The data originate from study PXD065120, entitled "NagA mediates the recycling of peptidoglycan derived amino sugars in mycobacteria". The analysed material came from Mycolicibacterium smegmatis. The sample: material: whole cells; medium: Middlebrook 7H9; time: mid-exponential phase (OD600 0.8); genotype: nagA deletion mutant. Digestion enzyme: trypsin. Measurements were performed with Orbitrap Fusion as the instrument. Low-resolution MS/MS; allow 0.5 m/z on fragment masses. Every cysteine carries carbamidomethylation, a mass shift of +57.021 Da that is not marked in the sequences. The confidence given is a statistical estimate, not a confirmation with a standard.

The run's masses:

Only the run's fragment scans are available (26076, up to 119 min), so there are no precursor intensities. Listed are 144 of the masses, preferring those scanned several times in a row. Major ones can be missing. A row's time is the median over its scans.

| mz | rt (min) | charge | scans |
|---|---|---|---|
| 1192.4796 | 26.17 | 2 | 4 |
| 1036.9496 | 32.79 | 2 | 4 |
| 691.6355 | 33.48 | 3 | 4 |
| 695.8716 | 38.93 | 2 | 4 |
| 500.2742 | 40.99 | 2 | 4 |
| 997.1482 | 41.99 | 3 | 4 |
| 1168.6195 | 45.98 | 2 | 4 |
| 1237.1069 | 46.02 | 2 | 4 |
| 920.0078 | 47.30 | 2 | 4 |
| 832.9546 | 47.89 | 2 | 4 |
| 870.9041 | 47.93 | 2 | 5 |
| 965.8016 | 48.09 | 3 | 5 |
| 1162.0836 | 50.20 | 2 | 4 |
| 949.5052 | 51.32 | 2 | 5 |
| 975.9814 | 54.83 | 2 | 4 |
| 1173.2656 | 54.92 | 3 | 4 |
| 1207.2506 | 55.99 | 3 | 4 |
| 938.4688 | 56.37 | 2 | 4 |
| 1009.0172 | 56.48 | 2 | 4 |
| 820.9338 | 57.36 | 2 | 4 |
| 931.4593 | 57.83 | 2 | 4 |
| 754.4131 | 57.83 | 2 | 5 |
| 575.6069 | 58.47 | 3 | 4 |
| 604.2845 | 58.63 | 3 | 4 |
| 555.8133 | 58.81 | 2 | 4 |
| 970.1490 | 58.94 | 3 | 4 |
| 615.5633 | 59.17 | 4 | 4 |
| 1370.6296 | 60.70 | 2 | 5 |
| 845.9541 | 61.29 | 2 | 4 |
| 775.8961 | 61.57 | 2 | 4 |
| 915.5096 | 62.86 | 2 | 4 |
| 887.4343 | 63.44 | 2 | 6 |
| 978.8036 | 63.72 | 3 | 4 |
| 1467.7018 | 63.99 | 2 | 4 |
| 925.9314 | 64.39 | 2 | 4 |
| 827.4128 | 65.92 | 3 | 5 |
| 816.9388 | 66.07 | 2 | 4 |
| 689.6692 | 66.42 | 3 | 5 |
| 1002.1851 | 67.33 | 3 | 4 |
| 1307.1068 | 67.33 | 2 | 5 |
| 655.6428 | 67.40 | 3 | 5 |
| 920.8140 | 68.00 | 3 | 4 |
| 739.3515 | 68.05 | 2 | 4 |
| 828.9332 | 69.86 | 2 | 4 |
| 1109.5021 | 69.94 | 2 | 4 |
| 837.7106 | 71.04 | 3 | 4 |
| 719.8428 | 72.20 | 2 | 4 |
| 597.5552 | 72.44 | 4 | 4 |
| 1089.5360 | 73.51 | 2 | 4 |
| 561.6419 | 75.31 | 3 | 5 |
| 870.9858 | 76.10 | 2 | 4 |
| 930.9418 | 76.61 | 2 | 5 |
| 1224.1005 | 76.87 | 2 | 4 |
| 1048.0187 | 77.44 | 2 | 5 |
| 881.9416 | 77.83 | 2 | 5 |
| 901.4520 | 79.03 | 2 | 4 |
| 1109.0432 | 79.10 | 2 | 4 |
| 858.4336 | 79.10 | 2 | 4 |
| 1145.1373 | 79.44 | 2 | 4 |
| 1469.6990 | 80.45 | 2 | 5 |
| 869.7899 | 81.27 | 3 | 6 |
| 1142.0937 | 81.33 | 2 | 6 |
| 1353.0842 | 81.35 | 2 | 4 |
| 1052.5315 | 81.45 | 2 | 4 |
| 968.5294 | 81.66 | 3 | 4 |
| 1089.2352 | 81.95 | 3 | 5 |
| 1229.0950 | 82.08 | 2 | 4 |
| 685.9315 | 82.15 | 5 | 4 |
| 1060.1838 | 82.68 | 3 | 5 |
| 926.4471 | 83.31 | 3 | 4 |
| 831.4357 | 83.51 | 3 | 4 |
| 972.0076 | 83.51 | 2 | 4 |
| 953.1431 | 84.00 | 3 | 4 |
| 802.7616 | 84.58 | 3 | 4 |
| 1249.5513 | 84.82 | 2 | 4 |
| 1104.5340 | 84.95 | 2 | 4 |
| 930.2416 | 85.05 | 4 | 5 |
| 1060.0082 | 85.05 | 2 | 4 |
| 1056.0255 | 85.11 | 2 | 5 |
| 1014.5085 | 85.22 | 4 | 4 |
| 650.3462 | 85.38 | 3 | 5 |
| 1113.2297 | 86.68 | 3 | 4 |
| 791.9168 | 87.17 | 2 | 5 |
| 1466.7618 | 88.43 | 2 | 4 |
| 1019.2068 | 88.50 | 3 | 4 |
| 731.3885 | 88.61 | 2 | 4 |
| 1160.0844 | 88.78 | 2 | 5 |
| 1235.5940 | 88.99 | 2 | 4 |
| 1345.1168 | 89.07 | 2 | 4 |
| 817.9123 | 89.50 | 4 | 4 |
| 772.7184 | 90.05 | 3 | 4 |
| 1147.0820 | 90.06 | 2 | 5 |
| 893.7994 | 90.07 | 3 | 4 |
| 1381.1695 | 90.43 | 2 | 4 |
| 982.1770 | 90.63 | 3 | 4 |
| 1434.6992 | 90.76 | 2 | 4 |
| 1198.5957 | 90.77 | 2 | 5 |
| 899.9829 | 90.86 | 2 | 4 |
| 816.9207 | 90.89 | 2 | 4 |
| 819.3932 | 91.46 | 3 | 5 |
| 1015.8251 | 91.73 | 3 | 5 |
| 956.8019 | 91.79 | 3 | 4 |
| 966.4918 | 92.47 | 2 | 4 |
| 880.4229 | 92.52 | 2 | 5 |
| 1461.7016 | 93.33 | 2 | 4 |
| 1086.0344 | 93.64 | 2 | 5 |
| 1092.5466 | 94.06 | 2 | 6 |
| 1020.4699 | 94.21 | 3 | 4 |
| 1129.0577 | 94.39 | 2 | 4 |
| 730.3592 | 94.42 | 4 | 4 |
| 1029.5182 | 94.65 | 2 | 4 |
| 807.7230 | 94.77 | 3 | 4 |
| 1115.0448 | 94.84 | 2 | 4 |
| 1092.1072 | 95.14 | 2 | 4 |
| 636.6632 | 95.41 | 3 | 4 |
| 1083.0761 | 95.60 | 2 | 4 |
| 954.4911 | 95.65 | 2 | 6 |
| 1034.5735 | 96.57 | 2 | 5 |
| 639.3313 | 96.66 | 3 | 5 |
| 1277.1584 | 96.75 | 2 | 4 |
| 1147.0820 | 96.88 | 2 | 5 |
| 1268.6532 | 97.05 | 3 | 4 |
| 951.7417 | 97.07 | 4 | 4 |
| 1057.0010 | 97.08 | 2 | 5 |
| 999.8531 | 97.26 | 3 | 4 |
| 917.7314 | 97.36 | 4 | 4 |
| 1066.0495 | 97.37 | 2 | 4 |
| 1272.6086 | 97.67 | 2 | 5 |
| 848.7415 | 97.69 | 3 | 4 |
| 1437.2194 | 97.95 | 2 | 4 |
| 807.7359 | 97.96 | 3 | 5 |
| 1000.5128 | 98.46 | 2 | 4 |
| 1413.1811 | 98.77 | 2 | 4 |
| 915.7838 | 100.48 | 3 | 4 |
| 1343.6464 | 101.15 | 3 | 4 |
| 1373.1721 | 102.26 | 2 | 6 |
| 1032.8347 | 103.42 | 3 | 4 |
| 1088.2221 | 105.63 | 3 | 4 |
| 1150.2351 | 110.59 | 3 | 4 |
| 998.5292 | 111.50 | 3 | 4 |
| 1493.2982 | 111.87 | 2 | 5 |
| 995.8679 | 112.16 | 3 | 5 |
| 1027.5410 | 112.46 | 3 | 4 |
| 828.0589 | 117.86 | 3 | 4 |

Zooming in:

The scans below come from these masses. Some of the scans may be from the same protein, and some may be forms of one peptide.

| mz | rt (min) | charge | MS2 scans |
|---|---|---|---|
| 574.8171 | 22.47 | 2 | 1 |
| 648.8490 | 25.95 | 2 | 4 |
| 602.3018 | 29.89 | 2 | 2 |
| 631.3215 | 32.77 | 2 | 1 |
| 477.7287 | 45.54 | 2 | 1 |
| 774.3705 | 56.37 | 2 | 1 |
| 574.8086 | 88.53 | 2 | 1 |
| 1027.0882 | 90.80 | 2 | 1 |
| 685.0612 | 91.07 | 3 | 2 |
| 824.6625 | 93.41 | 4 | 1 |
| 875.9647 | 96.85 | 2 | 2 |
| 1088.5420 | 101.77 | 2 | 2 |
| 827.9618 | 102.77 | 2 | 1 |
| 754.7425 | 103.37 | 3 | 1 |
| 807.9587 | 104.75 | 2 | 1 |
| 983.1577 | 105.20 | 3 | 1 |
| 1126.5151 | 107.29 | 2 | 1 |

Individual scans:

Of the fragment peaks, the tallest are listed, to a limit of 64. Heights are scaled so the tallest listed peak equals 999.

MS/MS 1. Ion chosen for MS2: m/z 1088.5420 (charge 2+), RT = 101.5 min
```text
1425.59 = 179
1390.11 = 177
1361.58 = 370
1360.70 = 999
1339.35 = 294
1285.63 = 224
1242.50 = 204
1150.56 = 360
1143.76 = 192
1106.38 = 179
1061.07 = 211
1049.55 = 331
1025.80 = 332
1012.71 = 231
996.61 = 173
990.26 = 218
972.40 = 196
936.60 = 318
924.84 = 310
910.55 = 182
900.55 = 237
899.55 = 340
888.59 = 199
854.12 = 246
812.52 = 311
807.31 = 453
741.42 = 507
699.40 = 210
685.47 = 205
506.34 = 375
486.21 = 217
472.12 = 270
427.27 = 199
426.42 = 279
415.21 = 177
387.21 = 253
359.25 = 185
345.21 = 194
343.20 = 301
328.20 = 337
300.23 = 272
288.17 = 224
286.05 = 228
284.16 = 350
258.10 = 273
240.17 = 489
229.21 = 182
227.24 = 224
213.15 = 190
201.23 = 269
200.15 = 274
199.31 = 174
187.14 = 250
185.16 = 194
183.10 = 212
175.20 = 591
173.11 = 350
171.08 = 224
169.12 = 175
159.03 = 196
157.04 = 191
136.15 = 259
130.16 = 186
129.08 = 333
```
Annotated peaks: y1 = 175.20, y4 = 506.34, y7 = 807.31, y8 = 936.60, y9 = 1049.55, y10 = 1150.56, y12 = 1360.70, b3 = 258.10, b5 = 486.21, y1-H2O = 157.04, y2-NH3 = 229.21, b2-H2O = 183.10, b3-H2O = 240.17, a2 = 173.11, a4 = 343.20, y12 iso1 = 1361.58
Match: VTGLDADGSPITLEGEDLFAR - 0.99

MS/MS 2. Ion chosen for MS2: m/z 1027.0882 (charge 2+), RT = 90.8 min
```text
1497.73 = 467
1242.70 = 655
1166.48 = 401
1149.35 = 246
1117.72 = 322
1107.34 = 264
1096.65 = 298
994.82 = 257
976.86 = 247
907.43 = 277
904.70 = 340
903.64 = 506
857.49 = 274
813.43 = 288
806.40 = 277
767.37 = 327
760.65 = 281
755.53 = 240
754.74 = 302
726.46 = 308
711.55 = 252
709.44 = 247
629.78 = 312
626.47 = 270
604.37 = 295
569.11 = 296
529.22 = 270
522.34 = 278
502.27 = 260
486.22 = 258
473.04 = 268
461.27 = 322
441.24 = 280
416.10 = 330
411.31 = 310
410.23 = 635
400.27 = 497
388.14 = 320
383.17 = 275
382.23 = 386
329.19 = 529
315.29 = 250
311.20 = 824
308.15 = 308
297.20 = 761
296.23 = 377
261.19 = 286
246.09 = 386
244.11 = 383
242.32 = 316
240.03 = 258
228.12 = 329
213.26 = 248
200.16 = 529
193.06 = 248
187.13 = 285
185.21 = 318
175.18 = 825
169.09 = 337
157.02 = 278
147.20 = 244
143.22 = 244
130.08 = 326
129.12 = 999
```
Annotated peaks: y1 = 175.18, y6 = 806.40, y7 = 903.64, y10 = 1242.70, y13 = 1497.73, y14++ = 813.43, b2 = 129.12, b3 = 242.32, b4 = 329.19, y5-NH3 = 626.47, b4-H2O = 311.20, b5-H2O = 410.23, a5 = 400.27, y7 iso1 = 904.70
Match: AGLSVKPGTPLEPYLEILR - 0.99

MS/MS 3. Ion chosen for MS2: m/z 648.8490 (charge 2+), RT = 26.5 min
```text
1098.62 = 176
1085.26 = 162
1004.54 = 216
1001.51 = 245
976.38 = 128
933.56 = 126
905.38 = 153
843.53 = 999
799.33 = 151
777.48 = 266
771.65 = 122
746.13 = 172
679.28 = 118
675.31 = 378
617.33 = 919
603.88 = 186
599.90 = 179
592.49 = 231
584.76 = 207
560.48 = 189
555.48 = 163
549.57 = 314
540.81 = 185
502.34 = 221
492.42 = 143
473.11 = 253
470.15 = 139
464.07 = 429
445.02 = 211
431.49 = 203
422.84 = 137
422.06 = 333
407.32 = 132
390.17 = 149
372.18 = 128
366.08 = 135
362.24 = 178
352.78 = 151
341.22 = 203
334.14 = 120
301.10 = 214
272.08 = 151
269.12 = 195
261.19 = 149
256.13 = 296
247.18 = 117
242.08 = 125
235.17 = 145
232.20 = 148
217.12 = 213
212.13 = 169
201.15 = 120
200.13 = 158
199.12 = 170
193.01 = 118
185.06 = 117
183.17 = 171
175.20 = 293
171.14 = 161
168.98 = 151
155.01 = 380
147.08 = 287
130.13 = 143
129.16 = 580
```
Annotated peaks: y1 = 175.20, y6 = 675.31, y8 = 843.53, y8++ = 422.06, y10 = 1001.51, y11 = 1098.62, y11++ = 549.57, b2 = 199.12, y9-H2O++ = 464.07, a2 = 171.14
Match: VVPGTPAAETQAR - 0.99

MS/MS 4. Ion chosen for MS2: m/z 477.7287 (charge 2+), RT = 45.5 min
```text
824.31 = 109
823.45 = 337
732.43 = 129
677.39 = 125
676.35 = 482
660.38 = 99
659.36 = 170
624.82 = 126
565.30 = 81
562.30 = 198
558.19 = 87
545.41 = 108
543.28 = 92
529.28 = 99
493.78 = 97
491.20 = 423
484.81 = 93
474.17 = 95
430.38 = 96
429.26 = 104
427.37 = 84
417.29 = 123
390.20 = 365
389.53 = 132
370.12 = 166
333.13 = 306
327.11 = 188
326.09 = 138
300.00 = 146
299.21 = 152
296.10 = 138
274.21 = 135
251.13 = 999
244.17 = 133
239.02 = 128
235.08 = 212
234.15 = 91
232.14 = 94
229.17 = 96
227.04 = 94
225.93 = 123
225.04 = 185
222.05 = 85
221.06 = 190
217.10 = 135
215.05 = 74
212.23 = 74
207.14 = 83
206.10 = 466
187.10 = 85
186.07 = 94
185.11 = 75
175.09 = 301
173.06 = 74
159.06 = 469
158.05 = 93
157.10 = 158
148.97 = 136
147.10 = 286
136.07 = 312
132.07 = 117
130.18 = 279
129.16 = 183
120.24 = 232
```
Annotated peaks: y1 = 147.10, y2 = 333.13, y3 = 390.20, y4 = 491.20, y5 = 562.30, y6 = 676.35, y7 = 823.45, b5 = 565.30, a2 = 251.13, imm. W = 159.06, y6 iso1 = 677.39, y7 iso1 = 824.31
Match: MFNATGWK - 0.99

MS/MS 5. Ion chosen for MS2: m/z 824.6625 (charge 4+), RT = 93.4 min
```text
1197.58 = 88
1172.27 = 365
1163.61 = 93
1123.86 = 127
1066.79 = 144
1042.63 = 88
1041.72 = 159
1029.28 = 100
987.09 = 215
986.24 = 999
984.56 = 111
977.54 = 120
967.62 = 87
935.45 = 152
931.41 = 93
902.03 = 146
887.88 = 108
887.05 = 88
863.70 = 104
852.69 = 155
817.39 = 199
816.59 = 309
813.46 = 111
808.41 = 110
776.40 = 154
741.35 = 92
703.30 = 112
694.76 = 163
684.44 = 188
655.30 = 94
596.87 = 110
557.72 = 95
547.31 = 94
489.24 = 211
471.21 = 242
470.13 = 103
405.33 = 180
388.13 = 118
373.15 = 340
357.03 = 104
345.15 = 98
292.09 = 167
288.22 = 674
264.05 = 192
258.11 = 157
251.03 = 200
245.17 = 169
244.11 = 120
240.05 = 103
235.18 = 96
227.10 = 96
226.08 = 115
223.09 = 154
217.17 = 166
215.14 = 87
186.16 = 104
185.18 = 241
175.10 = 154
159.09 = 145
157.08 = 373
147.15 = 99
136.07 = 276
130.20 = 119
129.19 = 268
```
Annotated peaks: y1 = 175.10, y2 = 288.22, y7 = 816.59, y8 = 931.41, y15++ = 852.69, y16++ = 902.03, y18++ = 986.24, y20++ = 1123.86, y21++ = 1172.27, b2 = 292.09, b3 = 405.33, y1-H2O = 157.08, b4-NH3 = 489.24, b7-NH3 = 808.41, b9-H2O = 935.45, y10 or b11 = 1197.58, imm. Y = 136.07, imm. W = 159.09, y7 iso1 = 817.39
Match: QYLTYVGGAPFQPAVAHALNHEDGWVADLR - 0.90

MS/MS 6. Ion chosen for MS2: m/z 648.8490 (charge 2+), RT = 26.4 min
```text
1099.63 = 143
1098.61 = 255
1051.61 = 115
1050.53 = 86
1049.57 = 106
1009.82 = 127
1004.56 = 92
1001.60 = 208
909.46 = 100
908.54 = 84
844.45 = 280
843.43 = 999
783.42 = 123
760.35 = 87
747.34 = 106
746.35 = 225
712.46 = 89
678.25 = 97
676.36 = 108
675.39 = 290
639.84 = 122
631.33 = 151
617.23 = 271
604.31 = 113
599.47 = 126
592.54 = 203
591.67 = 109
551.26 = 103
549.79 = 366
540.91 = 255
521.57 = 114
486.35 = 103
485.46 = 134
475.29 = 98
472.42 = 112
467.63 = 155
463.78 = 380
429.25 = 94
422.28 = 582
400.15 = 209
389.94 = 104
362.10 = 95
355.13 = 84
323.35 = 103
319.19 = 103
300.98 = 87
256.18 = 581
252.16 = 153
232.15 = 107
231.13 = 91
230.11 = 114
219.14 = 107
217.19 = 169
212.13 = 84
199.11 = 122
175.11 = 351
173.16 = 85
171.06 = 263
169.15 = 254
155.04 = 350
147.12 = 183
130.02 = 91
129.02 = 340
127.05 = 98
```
Same precursor as scan 3 and at about the same time. The peaks in common include scan 3's b2, y1, y6, y8, y8++, y10, y11 and y11++.
Annotated peaks: y1 = 175.11, y4 = 475.29, y5 = 604.31, y6 = 675.39, y7 = 746.35, y8 = 843.43, y8++ = 422.28, y10 = 1001.60, y11 = 1098.61, y11++ = 549.79, y12++ = 599.47, b2 = 199.11, b6 = 551.26, b11 = 1051.61, y9-H2O++ = 463.78, precursor-H2O++ = 639.84, y6 iso1 = 676.36, y7 iso1 = 747.34, y8 iso1 = 844.45, y11 iso1 = 1099.63
Match: VVPGTPAAETQAR - 0.99

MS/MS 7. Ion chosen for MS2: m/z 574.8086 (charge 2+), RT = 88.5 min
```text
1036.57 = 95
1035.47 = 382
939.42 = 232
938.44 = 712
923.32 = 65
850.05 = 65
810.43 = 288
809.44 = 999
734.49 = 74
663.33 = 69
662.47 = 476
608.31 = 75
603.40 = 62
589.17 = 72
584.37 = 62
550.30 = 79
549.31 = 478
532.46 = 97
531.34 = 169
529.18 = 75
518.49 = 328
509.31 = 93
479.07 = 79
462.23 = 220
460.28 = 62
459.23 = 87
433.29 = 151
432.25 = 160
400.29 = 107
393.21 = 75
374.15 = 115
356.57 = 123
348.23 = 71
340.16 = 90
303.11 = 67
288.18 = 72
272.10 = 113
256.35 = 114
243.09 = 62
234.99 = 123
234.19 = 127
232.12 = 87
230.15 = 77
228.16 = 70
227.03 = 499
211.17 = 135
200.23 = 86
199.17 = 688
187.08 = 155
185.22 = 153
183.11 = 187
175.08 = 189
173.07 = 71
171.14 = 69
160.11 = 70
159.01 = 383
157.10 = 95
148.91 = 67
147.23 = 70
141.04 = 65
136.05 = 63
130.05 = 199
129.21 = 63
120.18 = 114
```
Annotated peaks: y1 = 175.08, y3 = 462.23, y4 = 549.31, y5 = 662.47, y6 = 809.44, y7 = 938.44, y8 = 1035.47, y8++ = 518.49, b2 = 211.17, b3 = 340.16, y1-H2O = 157.10, y4-H2O = 531.34, y8-H2O++ = 509.31, a2 = 183.11, a4 = 459.23, imm. F = 120.18, imm. W = 159.01, y4 iso1 = 550.30, y5 iso1 = 663.33, y6 iso1 = 810.43, y7 iso1 = 939.42, y8 iso1 = 1036.57
Match: LPEFLSWTR - 0.99

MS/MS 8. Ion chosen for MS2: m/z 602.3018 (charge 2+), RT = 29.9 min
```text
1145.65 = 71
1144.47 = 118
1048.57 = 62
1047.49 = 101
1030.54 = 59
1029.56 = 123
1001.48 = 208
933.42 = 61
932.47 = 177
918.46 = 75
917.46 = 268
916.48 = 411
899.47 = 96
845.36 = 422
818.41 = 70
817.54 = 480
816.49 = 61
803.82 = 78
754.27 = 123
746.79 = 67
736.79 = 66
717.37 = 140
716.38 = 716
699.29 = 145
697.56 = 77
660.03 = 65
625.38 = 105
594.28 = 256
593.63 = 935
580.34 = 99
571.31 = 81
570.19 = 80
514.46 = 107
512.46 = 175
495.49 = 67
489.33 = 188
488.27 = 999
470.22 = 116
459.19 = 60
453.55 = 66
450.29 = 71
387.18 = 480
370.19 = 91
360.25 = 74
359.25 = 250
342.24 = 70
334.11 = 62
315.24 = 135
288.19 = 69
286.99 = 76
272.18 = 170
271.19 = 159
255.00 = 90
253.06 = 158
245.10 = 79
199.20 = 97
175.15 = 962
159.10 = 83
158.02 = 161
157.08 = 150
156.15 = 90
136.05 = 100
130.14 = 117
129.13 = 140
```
Annotated peaks: y1 = 175.15, y2 = 288.19, y3 = 359.25, y6 = 716.38, y7 = 817.54, y8 = 932.47, y9 = 1047.49, b2 = 272.18, b3 = 387.18, b7 = 845.36, b8 = 916.48, b9 = 1029.56, y1-H2O = 157.08, y1-NH3 = 158.02, y2-NH3 = 271.19, y3-NH3 = 342.24, b2-NH3 = 255.00, b3-NH3 = 370.19, b4-H2O = 470.22, b6-NH3 = 699.29, b8-NH3 = 899.47, a1 = 129.13, a9 = 1001.48, y4 or b4 = 488.27, precursor-H2O++ = 593.63, y3 iso1 = 360.25, y6 iso1 = 717.37, y7 iso1 = 818.41, b8 iso1 = 917.46, y8 iso1 = 933.42, y9 iso1 = 1048.57
Match: RDDTLDEAIR - 0.99

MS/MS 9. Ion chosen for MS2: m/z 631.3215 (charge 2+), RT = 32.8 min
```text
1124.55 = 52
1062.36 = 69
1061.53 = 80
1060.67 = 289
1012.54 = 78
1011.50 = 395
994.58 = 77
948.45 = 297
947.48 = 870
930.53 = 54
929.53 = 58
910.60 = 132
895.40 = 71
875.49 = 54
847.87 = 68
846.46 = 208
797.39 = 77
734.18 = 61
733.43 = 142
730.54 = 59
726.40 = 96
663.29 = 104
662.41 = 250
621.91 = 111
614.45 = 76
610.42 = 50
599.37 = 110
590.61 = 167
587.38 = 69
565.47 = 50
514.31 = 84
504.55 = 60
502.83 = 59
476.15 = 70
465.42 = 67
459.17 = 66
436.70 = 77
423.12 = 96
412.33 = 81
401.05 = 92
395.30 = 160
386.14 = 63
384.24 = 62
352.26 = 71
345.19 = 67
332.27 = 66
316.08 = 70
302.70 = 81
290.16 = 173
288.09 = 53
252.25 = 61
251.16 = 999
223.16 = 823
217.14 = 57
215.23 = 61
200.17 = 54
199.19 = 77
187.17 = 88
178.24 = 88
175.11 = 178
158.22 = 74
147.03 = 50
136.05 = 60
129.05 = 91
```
Annotated peaks: y1 = 175.11, y4 = 476.15, y6 = 726.40, y7 = 797.39, y8 = 910.60, y9 = 1011.50, y10 = 1124.55, b2 = 251.16, b3 = 352.26, b4 = 465.42, y4-NH3 = 459.17, a2 = 223.16, imm. Y = 136.05, y9 iso1 = 1012.54
Match: HLTLASYPGM[+15.9949]R - 0.99

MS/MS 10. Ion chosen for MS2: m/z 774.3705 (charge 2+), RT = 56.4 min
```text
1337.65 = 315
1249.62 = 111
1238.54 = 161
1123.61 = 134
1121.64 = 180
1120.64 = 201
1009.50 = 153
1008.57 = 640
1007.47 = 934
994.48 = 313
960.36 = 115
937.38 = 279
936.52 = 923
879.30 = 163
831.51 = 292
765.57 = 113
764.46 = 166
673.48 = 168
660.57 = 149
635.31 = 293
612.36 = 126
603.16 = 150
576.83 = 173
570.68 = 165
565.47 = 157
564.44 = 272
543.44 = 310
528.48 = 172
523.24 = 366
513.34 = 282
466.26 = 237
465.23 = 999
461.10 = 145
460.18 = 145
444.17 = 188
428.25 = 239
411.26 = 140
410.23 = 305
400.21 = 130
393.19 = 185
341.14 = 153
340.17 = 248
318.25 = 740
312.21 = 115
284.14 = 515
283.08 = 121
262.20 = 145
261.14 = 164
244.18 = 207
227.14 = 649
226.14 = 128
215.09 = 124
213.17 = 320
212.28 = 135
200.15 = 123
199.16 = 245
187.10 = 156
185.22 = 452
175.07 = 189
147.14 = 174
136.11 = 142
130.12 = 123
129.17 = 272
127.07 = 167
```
Annotated peaks: y1 = 147.14, y3 = 261.14, y4 = 318.25, y5 = 465.23, y6 = 564.44, y7 = 635.31, y8 = 764.46, y9 = 879.30, y10 = 936.52, y11 = 1007.47, y12 = 1120.64, y13 = 1249.62, b5 = 428.25, b7 = 612.36, y1-H2O = 129.17, y2-NH3 = 187.10, y3-NH3 = 244.18, b2-H2O = 127.07, b5-H2O = 410.23, b6-H2O = 523.24, a5 = 400.21, a6 = 513.34, y5 iso1 = 466.26, y10 iso1 = 937.38, y11 iso1 = 1008.57, y12 iso1 = 1121.64
Match: SGGPELAGDEAVFGGGK - 0.99

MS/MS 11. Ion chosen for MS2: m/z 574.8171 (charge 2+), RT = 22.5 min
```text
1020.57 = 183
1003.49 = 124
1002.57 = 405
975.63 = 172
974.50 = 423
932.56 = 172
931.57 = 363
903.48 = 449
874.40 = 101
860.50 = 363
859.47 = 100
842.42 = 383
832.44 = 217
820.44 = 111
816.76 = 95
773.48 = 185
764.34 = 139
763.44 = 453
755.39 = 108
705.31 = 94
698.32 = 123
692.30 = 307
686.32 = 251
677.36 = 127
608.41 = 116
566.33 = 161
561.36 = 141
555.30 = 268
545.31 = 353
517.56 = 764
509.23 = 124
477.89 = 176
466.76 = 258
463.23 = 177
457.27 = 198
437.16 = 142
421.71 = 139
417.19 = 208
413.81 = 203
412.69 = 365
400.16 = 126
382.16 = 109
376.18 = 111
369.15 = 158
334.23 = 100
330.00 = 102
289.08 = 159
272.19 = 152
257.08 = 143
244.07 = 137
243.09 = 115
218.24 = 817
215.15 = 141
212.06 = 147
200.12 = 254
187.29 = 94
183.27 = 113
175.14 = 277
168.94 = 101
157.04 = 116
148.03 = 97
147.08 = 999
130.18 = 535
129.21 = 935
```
Annotated peaks: y1 = 147.08, y2 = 218.24, y4 = 376.18, y5 = 463.23, y7 = 677.36, y10++ = 517.56, b2 = 272.19, b6 = 686.32, b7 = 773.48, b8 = 860.50, b9 = 931.57, b10 = 1002.57, y1-H2O = 129.21, y2-H2O = 200.12, b5-H2O = 555.30, b7-H2O = 755.39, b9 iso1 = 932.56, b10 iso1 = 1003.49
Match: DRTVTISSAAK - 0.99

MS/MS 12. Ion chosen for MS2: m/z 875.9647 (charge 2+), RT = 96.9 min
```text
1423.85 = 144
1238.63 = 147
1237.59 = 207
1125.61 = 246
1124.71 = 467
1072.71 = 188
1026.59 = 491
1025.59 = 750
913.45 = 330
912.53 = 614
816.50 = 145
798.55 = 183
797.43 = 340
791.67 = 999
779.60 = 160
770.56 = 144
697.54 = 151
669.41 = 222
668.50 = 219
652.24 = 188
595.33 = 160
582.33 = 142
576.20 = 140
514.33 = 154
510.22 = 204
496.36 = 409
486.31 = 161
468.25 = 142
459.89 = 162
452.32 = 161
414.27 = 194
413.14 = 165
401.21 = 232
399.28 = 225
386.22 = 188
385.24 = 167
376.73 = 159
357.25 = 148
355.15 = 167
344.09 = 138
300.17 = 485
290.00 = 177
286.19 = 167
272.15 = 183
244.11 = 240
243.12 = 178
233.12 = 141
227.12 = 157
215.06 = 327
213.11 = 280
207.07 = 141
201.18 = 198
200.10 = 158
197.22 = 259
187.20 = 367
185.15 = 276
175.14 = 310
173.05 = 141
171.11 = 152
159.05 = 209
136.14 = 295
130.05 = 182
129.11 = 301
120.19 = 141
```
Annotated peaks: y1 = 175.14, y4 = 510.22, y6 = 668.50, y7 = 797.43, y8 = 912.53, y9 = 1025.59, y10 = 1124.71, y11 = 1237.59, y13 = 1423.85, b2 = 215.06, b4 = 385.24, b5 = 514.33, b2-H2O = 197.22, b5-H2O = 496.36, a2 = 187.20, a3 = 300.17, a4 = 357.25, a5 = 486.31, imm. Y = 136.14, y7 iso1 = 798.55, y8 iso1 = 913.45, y9 iso1 = 1026.59, y10 iso1 = 1125.61, y11 iso1 = 1238.63
Match: ITLGELVIDEGTYTAR - 0.99

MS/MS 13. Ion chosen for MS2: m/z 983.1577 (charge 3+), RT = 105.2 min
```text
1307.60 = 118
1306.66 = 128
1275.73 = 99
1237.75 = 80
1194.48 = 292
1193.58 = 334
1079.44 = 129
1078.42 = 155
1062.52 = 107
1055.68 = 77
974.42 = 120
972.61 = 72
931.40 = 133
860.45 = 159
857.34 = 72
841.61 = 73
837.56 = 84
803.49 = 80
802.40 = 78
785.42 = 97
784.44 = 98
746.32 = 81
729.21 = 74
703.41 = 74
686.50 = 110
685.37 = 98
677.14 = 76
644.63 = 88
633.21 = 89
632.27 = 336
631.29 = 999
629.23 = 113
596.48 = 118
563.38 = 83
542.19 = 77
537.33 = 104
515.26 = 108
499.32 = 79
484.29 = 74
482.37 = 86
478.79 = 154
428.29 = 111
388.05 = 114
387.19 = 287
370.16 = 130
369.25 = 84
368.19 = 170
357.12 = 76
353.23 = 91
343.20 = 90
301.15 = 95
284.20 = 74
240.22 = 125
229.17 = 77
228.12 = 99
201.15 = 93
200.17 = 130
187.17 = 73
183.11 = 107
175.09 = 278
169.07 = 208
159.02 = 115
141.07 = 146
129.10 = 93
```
Annotated peaks: y1 = 175.09, y3 = 387.19, y5 = 631.29, y6 = 746.32, y7 = 860.45, y8 = 931.40, y9 = 1078.42, y10 = 1193.58, y11 = 1306.66, y15++ = 837.56, b3 = 228.12, b8 = 703.41, b9 = 802.40, b11 = 974.42, b15++ = 686.50, y3-NH3 = 370.16, y6-NH3 = 729.21, b4-H2O = 357.12, b6-H2O = 515.26, b8-H2O = 685.37, b9-H2O = 784.44, b12-H2O = 1055.68, a2 = 129.10, a3 = 200.17, y5 iso1 = 632.27, y9 iso1 = 1079.44, y10 iso1 = 1194.48, y11 iso1 = 1307.60
Match: VGAFGTGLVTAVSNPAAQIDFANDPFPDR - 0.99

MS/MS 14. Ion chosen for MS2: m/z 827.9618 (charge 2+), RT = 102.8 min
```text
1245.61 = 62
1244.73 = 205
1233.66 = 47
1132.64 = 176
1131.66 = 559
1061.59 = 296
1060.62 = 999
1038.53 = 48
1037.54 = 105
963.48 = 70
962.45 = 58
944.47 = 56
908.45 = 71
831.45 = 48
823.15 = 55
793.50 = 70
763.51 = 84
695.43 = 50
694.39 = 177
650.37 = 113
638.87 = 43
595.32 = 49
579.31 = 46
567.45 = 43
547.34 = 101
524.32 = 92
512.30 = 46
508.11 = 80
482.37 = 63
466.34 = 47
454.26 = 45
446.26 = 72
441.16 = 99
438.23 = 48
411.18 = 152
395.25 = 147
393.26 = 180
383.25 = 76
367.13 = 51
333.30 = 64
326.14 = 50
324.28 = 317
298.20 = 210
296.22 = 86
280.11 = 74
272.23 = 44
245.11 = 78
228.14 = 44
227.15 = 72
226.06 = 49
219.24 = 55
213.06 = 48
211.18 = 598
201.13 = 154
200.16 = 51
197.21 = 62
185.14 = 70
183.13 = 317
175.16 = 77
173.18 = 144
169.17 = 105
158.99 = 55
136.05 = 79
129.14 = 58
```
Annotated peaks: y1 = 175.16, y5 = 579.31, y6 = 650.37, y7 = 763.51, y9 = 963.48, y9++ = 482.37, y10 = 1060.62, y11 = 1131.66, y12 = 1244.73, b2 = 201.13, b3 = 298.20, b4 = 411.18, b5 = 524.32, b6 = 595.32, b2-H2O = 183.13, b3-H2O = 280.11, a2 = 173.18, a4 = 383.25, a6 = 567.45, y3 or b4-H2O = 393.26, y10 iso1 = 1061.59, y11 iso1 = 1132.64, y12 iso1 = 1245.61
Match: AEPLIAPSILAADFAR - 0.99

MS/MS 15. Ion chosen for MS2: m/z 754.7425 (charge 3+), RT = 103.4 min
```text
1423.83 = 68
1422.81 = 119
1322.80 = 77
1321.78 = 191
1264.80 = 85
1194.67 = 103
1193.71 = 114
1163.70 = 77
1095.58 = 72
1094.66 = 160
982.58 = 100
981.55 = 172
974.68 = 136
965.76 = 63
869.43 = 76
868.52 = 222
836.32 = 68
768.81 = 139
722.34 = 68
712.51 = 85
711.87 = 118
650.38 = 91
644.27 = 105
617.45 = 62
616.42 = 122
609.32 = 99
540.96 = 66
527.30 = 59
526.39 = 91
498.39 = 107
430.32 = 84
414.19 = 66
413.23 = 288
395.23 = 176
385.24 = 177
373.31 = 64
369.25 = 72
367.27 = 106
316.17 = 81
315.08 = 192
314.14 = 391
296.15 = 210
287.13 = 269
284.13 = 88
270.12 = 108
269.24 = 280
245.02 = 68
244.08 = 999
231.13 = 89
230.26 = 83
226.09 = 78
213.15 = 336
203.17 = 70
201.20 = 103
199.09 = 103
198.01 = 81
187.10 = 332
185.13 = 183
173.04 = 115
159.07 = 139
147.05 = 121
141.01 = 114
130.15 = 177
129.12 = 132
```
Annotated peaks: y1 = 147.05, y3 = 373.31, y4 = 430.32, y5 = 616.42, y7 = 868.52, y8 = 981.55, y9 = 1094.66, y10 = 1193.71, y11 = 1264.80, y12 = 1321.78, y13 = 1422.81, y13++ = 711.87, y14++ = 768.81, y18++ = 974.68, y18+++ = 650.38, b2 = 187.10, b3 = 244.08, y1-H2O = 129.12, y4-NH3 = 413.23, y18-H2O++ = 965.76, b3-H2O = 226.09, b12-H2O++ = 526.39, a4 = 287.13, imm. W = 159.07, y4-NH3 iso1 = 414.19, y5 iso1 = 617.45, y7 iso1 = 869.43, y8 iso1 = 982.58, y9 iso1 = 1095.58, y10 iso1 = 1194.67, y12 iso1 = 1322.80, y13 iso1 = 1423.83
Match: ADGAPDTVITGAVILDHWGIIK - 0.99

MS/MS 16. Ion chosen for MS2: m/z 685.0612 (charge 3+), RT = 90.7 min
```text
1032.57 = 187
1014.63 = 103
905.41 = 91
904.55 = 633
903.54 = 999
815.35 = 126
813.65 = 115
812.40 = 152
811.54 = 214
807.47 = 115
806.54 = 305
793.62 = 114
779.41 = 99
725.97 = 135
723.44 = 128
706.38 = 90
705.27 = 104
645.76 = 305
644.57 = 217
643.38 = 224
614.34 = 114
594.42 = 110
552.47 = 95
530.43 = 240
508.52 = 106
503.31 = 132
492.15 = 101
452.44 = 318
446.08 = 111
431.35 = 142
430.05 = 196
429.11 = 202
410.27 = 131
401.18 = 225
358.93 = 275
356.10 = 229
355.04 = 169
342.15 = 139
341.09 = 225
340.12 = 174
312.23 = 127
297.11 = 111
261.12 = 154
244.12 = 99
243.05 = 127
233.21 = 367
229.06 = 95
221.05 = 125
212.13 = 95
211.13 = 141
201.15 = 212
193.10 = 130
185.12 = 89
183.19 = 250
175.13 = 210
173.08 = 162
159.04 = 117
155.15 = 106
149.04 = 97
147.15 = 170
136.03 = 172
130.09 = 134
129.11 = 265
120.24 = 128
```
Same neutral mass as scan 2, at another charge and at about the same time. Shared peaks include that scan's b2, y1, y6, y7 and y14++.
Annotated peaks: y1 = 175.13, y3 = 401.18, y3++ = 201.15, y4 = 530.43, y5 = 643.38, y6 = 806.54, y7 = 903.54, y7++ = 452.44, y8 = 1032.57, y14++ = 813.65, b2 = 129.11, b9 = 811.54, b5-H2O = 410.27, imm. Y = 136.03, y6 iso1 = 807.47, y7 iso1 = 904.55
Match: AGLSVKPGTPLEPYLEILR - 0.99

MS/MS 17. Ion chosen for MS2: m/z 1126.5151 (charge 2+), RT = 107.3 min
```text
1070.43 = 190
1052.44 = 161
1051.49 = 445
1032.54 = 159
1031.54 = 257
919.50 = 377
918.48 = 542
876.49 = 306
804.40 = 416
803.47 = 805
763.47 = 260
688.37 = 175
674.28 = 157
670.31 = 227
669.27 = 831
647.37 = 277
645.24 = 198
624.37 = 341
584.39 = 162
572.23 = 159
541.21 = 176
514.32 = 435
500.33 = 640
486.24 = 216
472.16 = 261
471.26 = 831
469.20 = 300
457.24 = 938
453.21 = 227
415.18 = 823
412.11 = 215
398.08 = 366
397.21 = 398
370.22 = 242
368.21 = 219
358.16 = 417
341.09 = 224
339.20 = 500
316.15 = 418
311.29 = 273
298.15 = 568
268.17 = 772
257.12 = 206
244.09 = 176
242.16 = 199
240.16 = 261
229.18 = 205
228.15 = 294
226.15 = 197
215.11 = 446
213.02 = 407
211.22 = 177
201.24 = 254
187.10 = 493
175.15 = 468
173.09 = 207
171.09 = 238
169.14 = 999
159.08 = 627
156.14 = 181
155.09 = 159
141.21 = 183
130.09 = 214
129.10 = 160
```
Annotated peaks: y1 = 156.14, y2 = 213.02, y4 = 457.24, y5 = 572.23, y6 = 669.27, y10 = 1051.49, b3 = 358.16, b4 = 415.18, b5 = 514.32, b2-NH3 = 155.09, b3-NH3 = 341.09, b4-H2O = 397.21, b8-H2O = 763.47, a5 = 486.24, imm. W = 159.08, y6 iso1 = 670.31, y10 iso1 = 1052.44
Match: NGWGVPGLSWM[+15.9949]PGEVPDPFGH - 0.90

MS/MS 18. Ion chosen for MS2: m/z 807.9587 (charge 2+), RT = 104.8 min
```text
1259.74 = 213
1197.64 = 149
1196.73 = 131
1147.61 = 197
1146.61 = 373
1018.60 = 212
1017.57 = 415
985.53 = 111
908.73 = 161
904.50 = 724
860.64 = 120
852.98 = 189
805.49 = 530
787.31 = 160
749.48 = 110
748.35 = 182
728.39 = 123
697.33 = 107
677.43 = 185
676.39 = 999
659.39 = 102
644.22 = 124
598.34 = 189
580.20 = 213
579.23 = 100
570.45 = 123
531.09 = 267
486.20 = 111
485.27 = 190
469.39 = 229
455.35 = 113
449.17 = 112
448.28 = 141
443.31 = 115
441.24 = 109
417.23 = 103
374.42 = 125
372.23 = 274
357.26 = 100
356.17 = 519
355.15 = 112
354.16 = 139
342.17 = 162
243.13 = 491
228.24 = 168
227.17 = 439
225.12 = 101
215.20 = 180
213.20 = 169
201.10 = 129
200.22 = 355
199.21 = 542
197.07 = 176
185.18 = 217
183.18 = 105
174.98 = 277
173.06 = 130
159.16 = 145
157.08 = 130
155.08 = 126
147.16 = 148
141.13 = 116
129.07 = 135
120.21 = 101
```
Annotated peaks: y1 = 174.98, y5 = 579.23, y6 = 676.39, y7 = 805.49, y8 = 904.50, y9 = 1017.57, y10 = 1146.61, y11 = 1259.74, b2 = 227.17, b3 = 356.17, b4 = 469.39, b5 = 598.34, y1-H2O = 157.08, y6-NH3 = 659.39, a2 = 199.21, a4 = 441.24, a5 = 570.45, imm. F = 120.21, b3 iso1 = 357.26, y6 iso1 = 677.43, y10 iso1 = 1147.61
Match: LLELELVEPSLGFR - 0.99

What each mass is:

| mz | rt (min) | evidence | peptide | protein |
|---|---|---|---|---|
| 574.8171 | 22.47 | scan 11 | DRTVTISSAAK | PLP-dependent aminotransferases (A0R470) |
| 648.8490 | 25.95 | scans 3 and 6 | VVPGTPAAETQAR | YhaN AAA domain-containing protein (A0R266) |
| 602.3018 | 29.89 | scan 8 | RDDTLDEAIR | PLP-dependent aminotransferases (A0R470) |
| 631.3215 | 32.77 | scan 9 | HLTLASYPGM[+15.9949]R | PLP-dependent aminotransferases (A0R470) |
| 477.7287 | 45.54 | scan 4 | MFNATGWK | PLP-dependent aminotransferases (A0R470) |
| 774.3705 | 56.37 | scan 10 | SGGPELAGDEAVFGGGK | ureC |
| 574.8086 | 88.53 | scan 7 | LPEFLSWTR | O-ureido-D-serine cyclo-ligase (I7G1A1) |
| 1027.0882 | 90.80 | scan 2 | AGLSVKPGTPLEPYLEILR | rpe |
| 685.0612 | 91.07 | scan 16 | AGLSVKPGTPLEPYLEILR | rpe |
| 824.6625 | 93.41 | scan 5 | QYLTYVGGAPFQPAVAHALNHEDGWVADLR | PLP-dependent aminotransferases (A0R470) |
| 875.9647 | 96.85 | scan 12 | ITLGELVIDEGTYTAR | Transcriptional regulatory protein glnR (I7GEU0) |
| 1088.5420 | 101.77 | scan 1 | VTGLDADGSPITLEGEDLFAR | def |
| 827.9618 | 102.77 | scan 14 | AEPLIAPSILAADFAR | rpe |
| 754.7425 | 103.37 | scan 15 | ADGAPDTVITGAVILDHWGIIK | ureC |
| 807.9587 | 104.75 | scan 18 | LLELELVEPSLGFR | O-ureido-D-serine cyclo-ligase (I7G1A1) |
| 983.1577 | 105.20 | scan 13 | VGAFGTGLVTAVSNPAAQIDFANDPFPDR | Thioesterase-like superfamily protein (I7FDQ0) |
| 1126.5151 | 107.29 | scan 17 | NGWGVPGLSWM[+15.9949]PGEVPDPFGH | def |

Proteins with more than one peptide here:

- Scans 1 and 17: 2 peptides of Peptide deformylase (def, A0QQP8). These scans cover residues 124-144 and 177-197 of its 197 residues.
- Scans 2, 14 and 16: 2 peptides of Ribulose-phosphate 3-epimerase (rpe, A0QWU4). These scans cover residues 2-17 and 110-128 of its 225 residues.
- Scans 4, 5, 8, 9 and 11: 5 peptides of PLP-dependent aminotransferases (MSMEG_5725, A0R470). These scans cover residues 211-240, 259-288 and 373-382 of its 390 residues.
- Scans 7 and 18: 2 peptides of O-ureido-D-serine cyclo-ligase (MSMEI_3028, I7G1A1). These scans cover residues 70-78 and 271-284 of its 319 residues.
- Scans 10 and 15: 2 peptides of Urease subunit alpha (ureC, A0QYE0). These scans cover residues 37-53 and 67-88 of its 577 residues.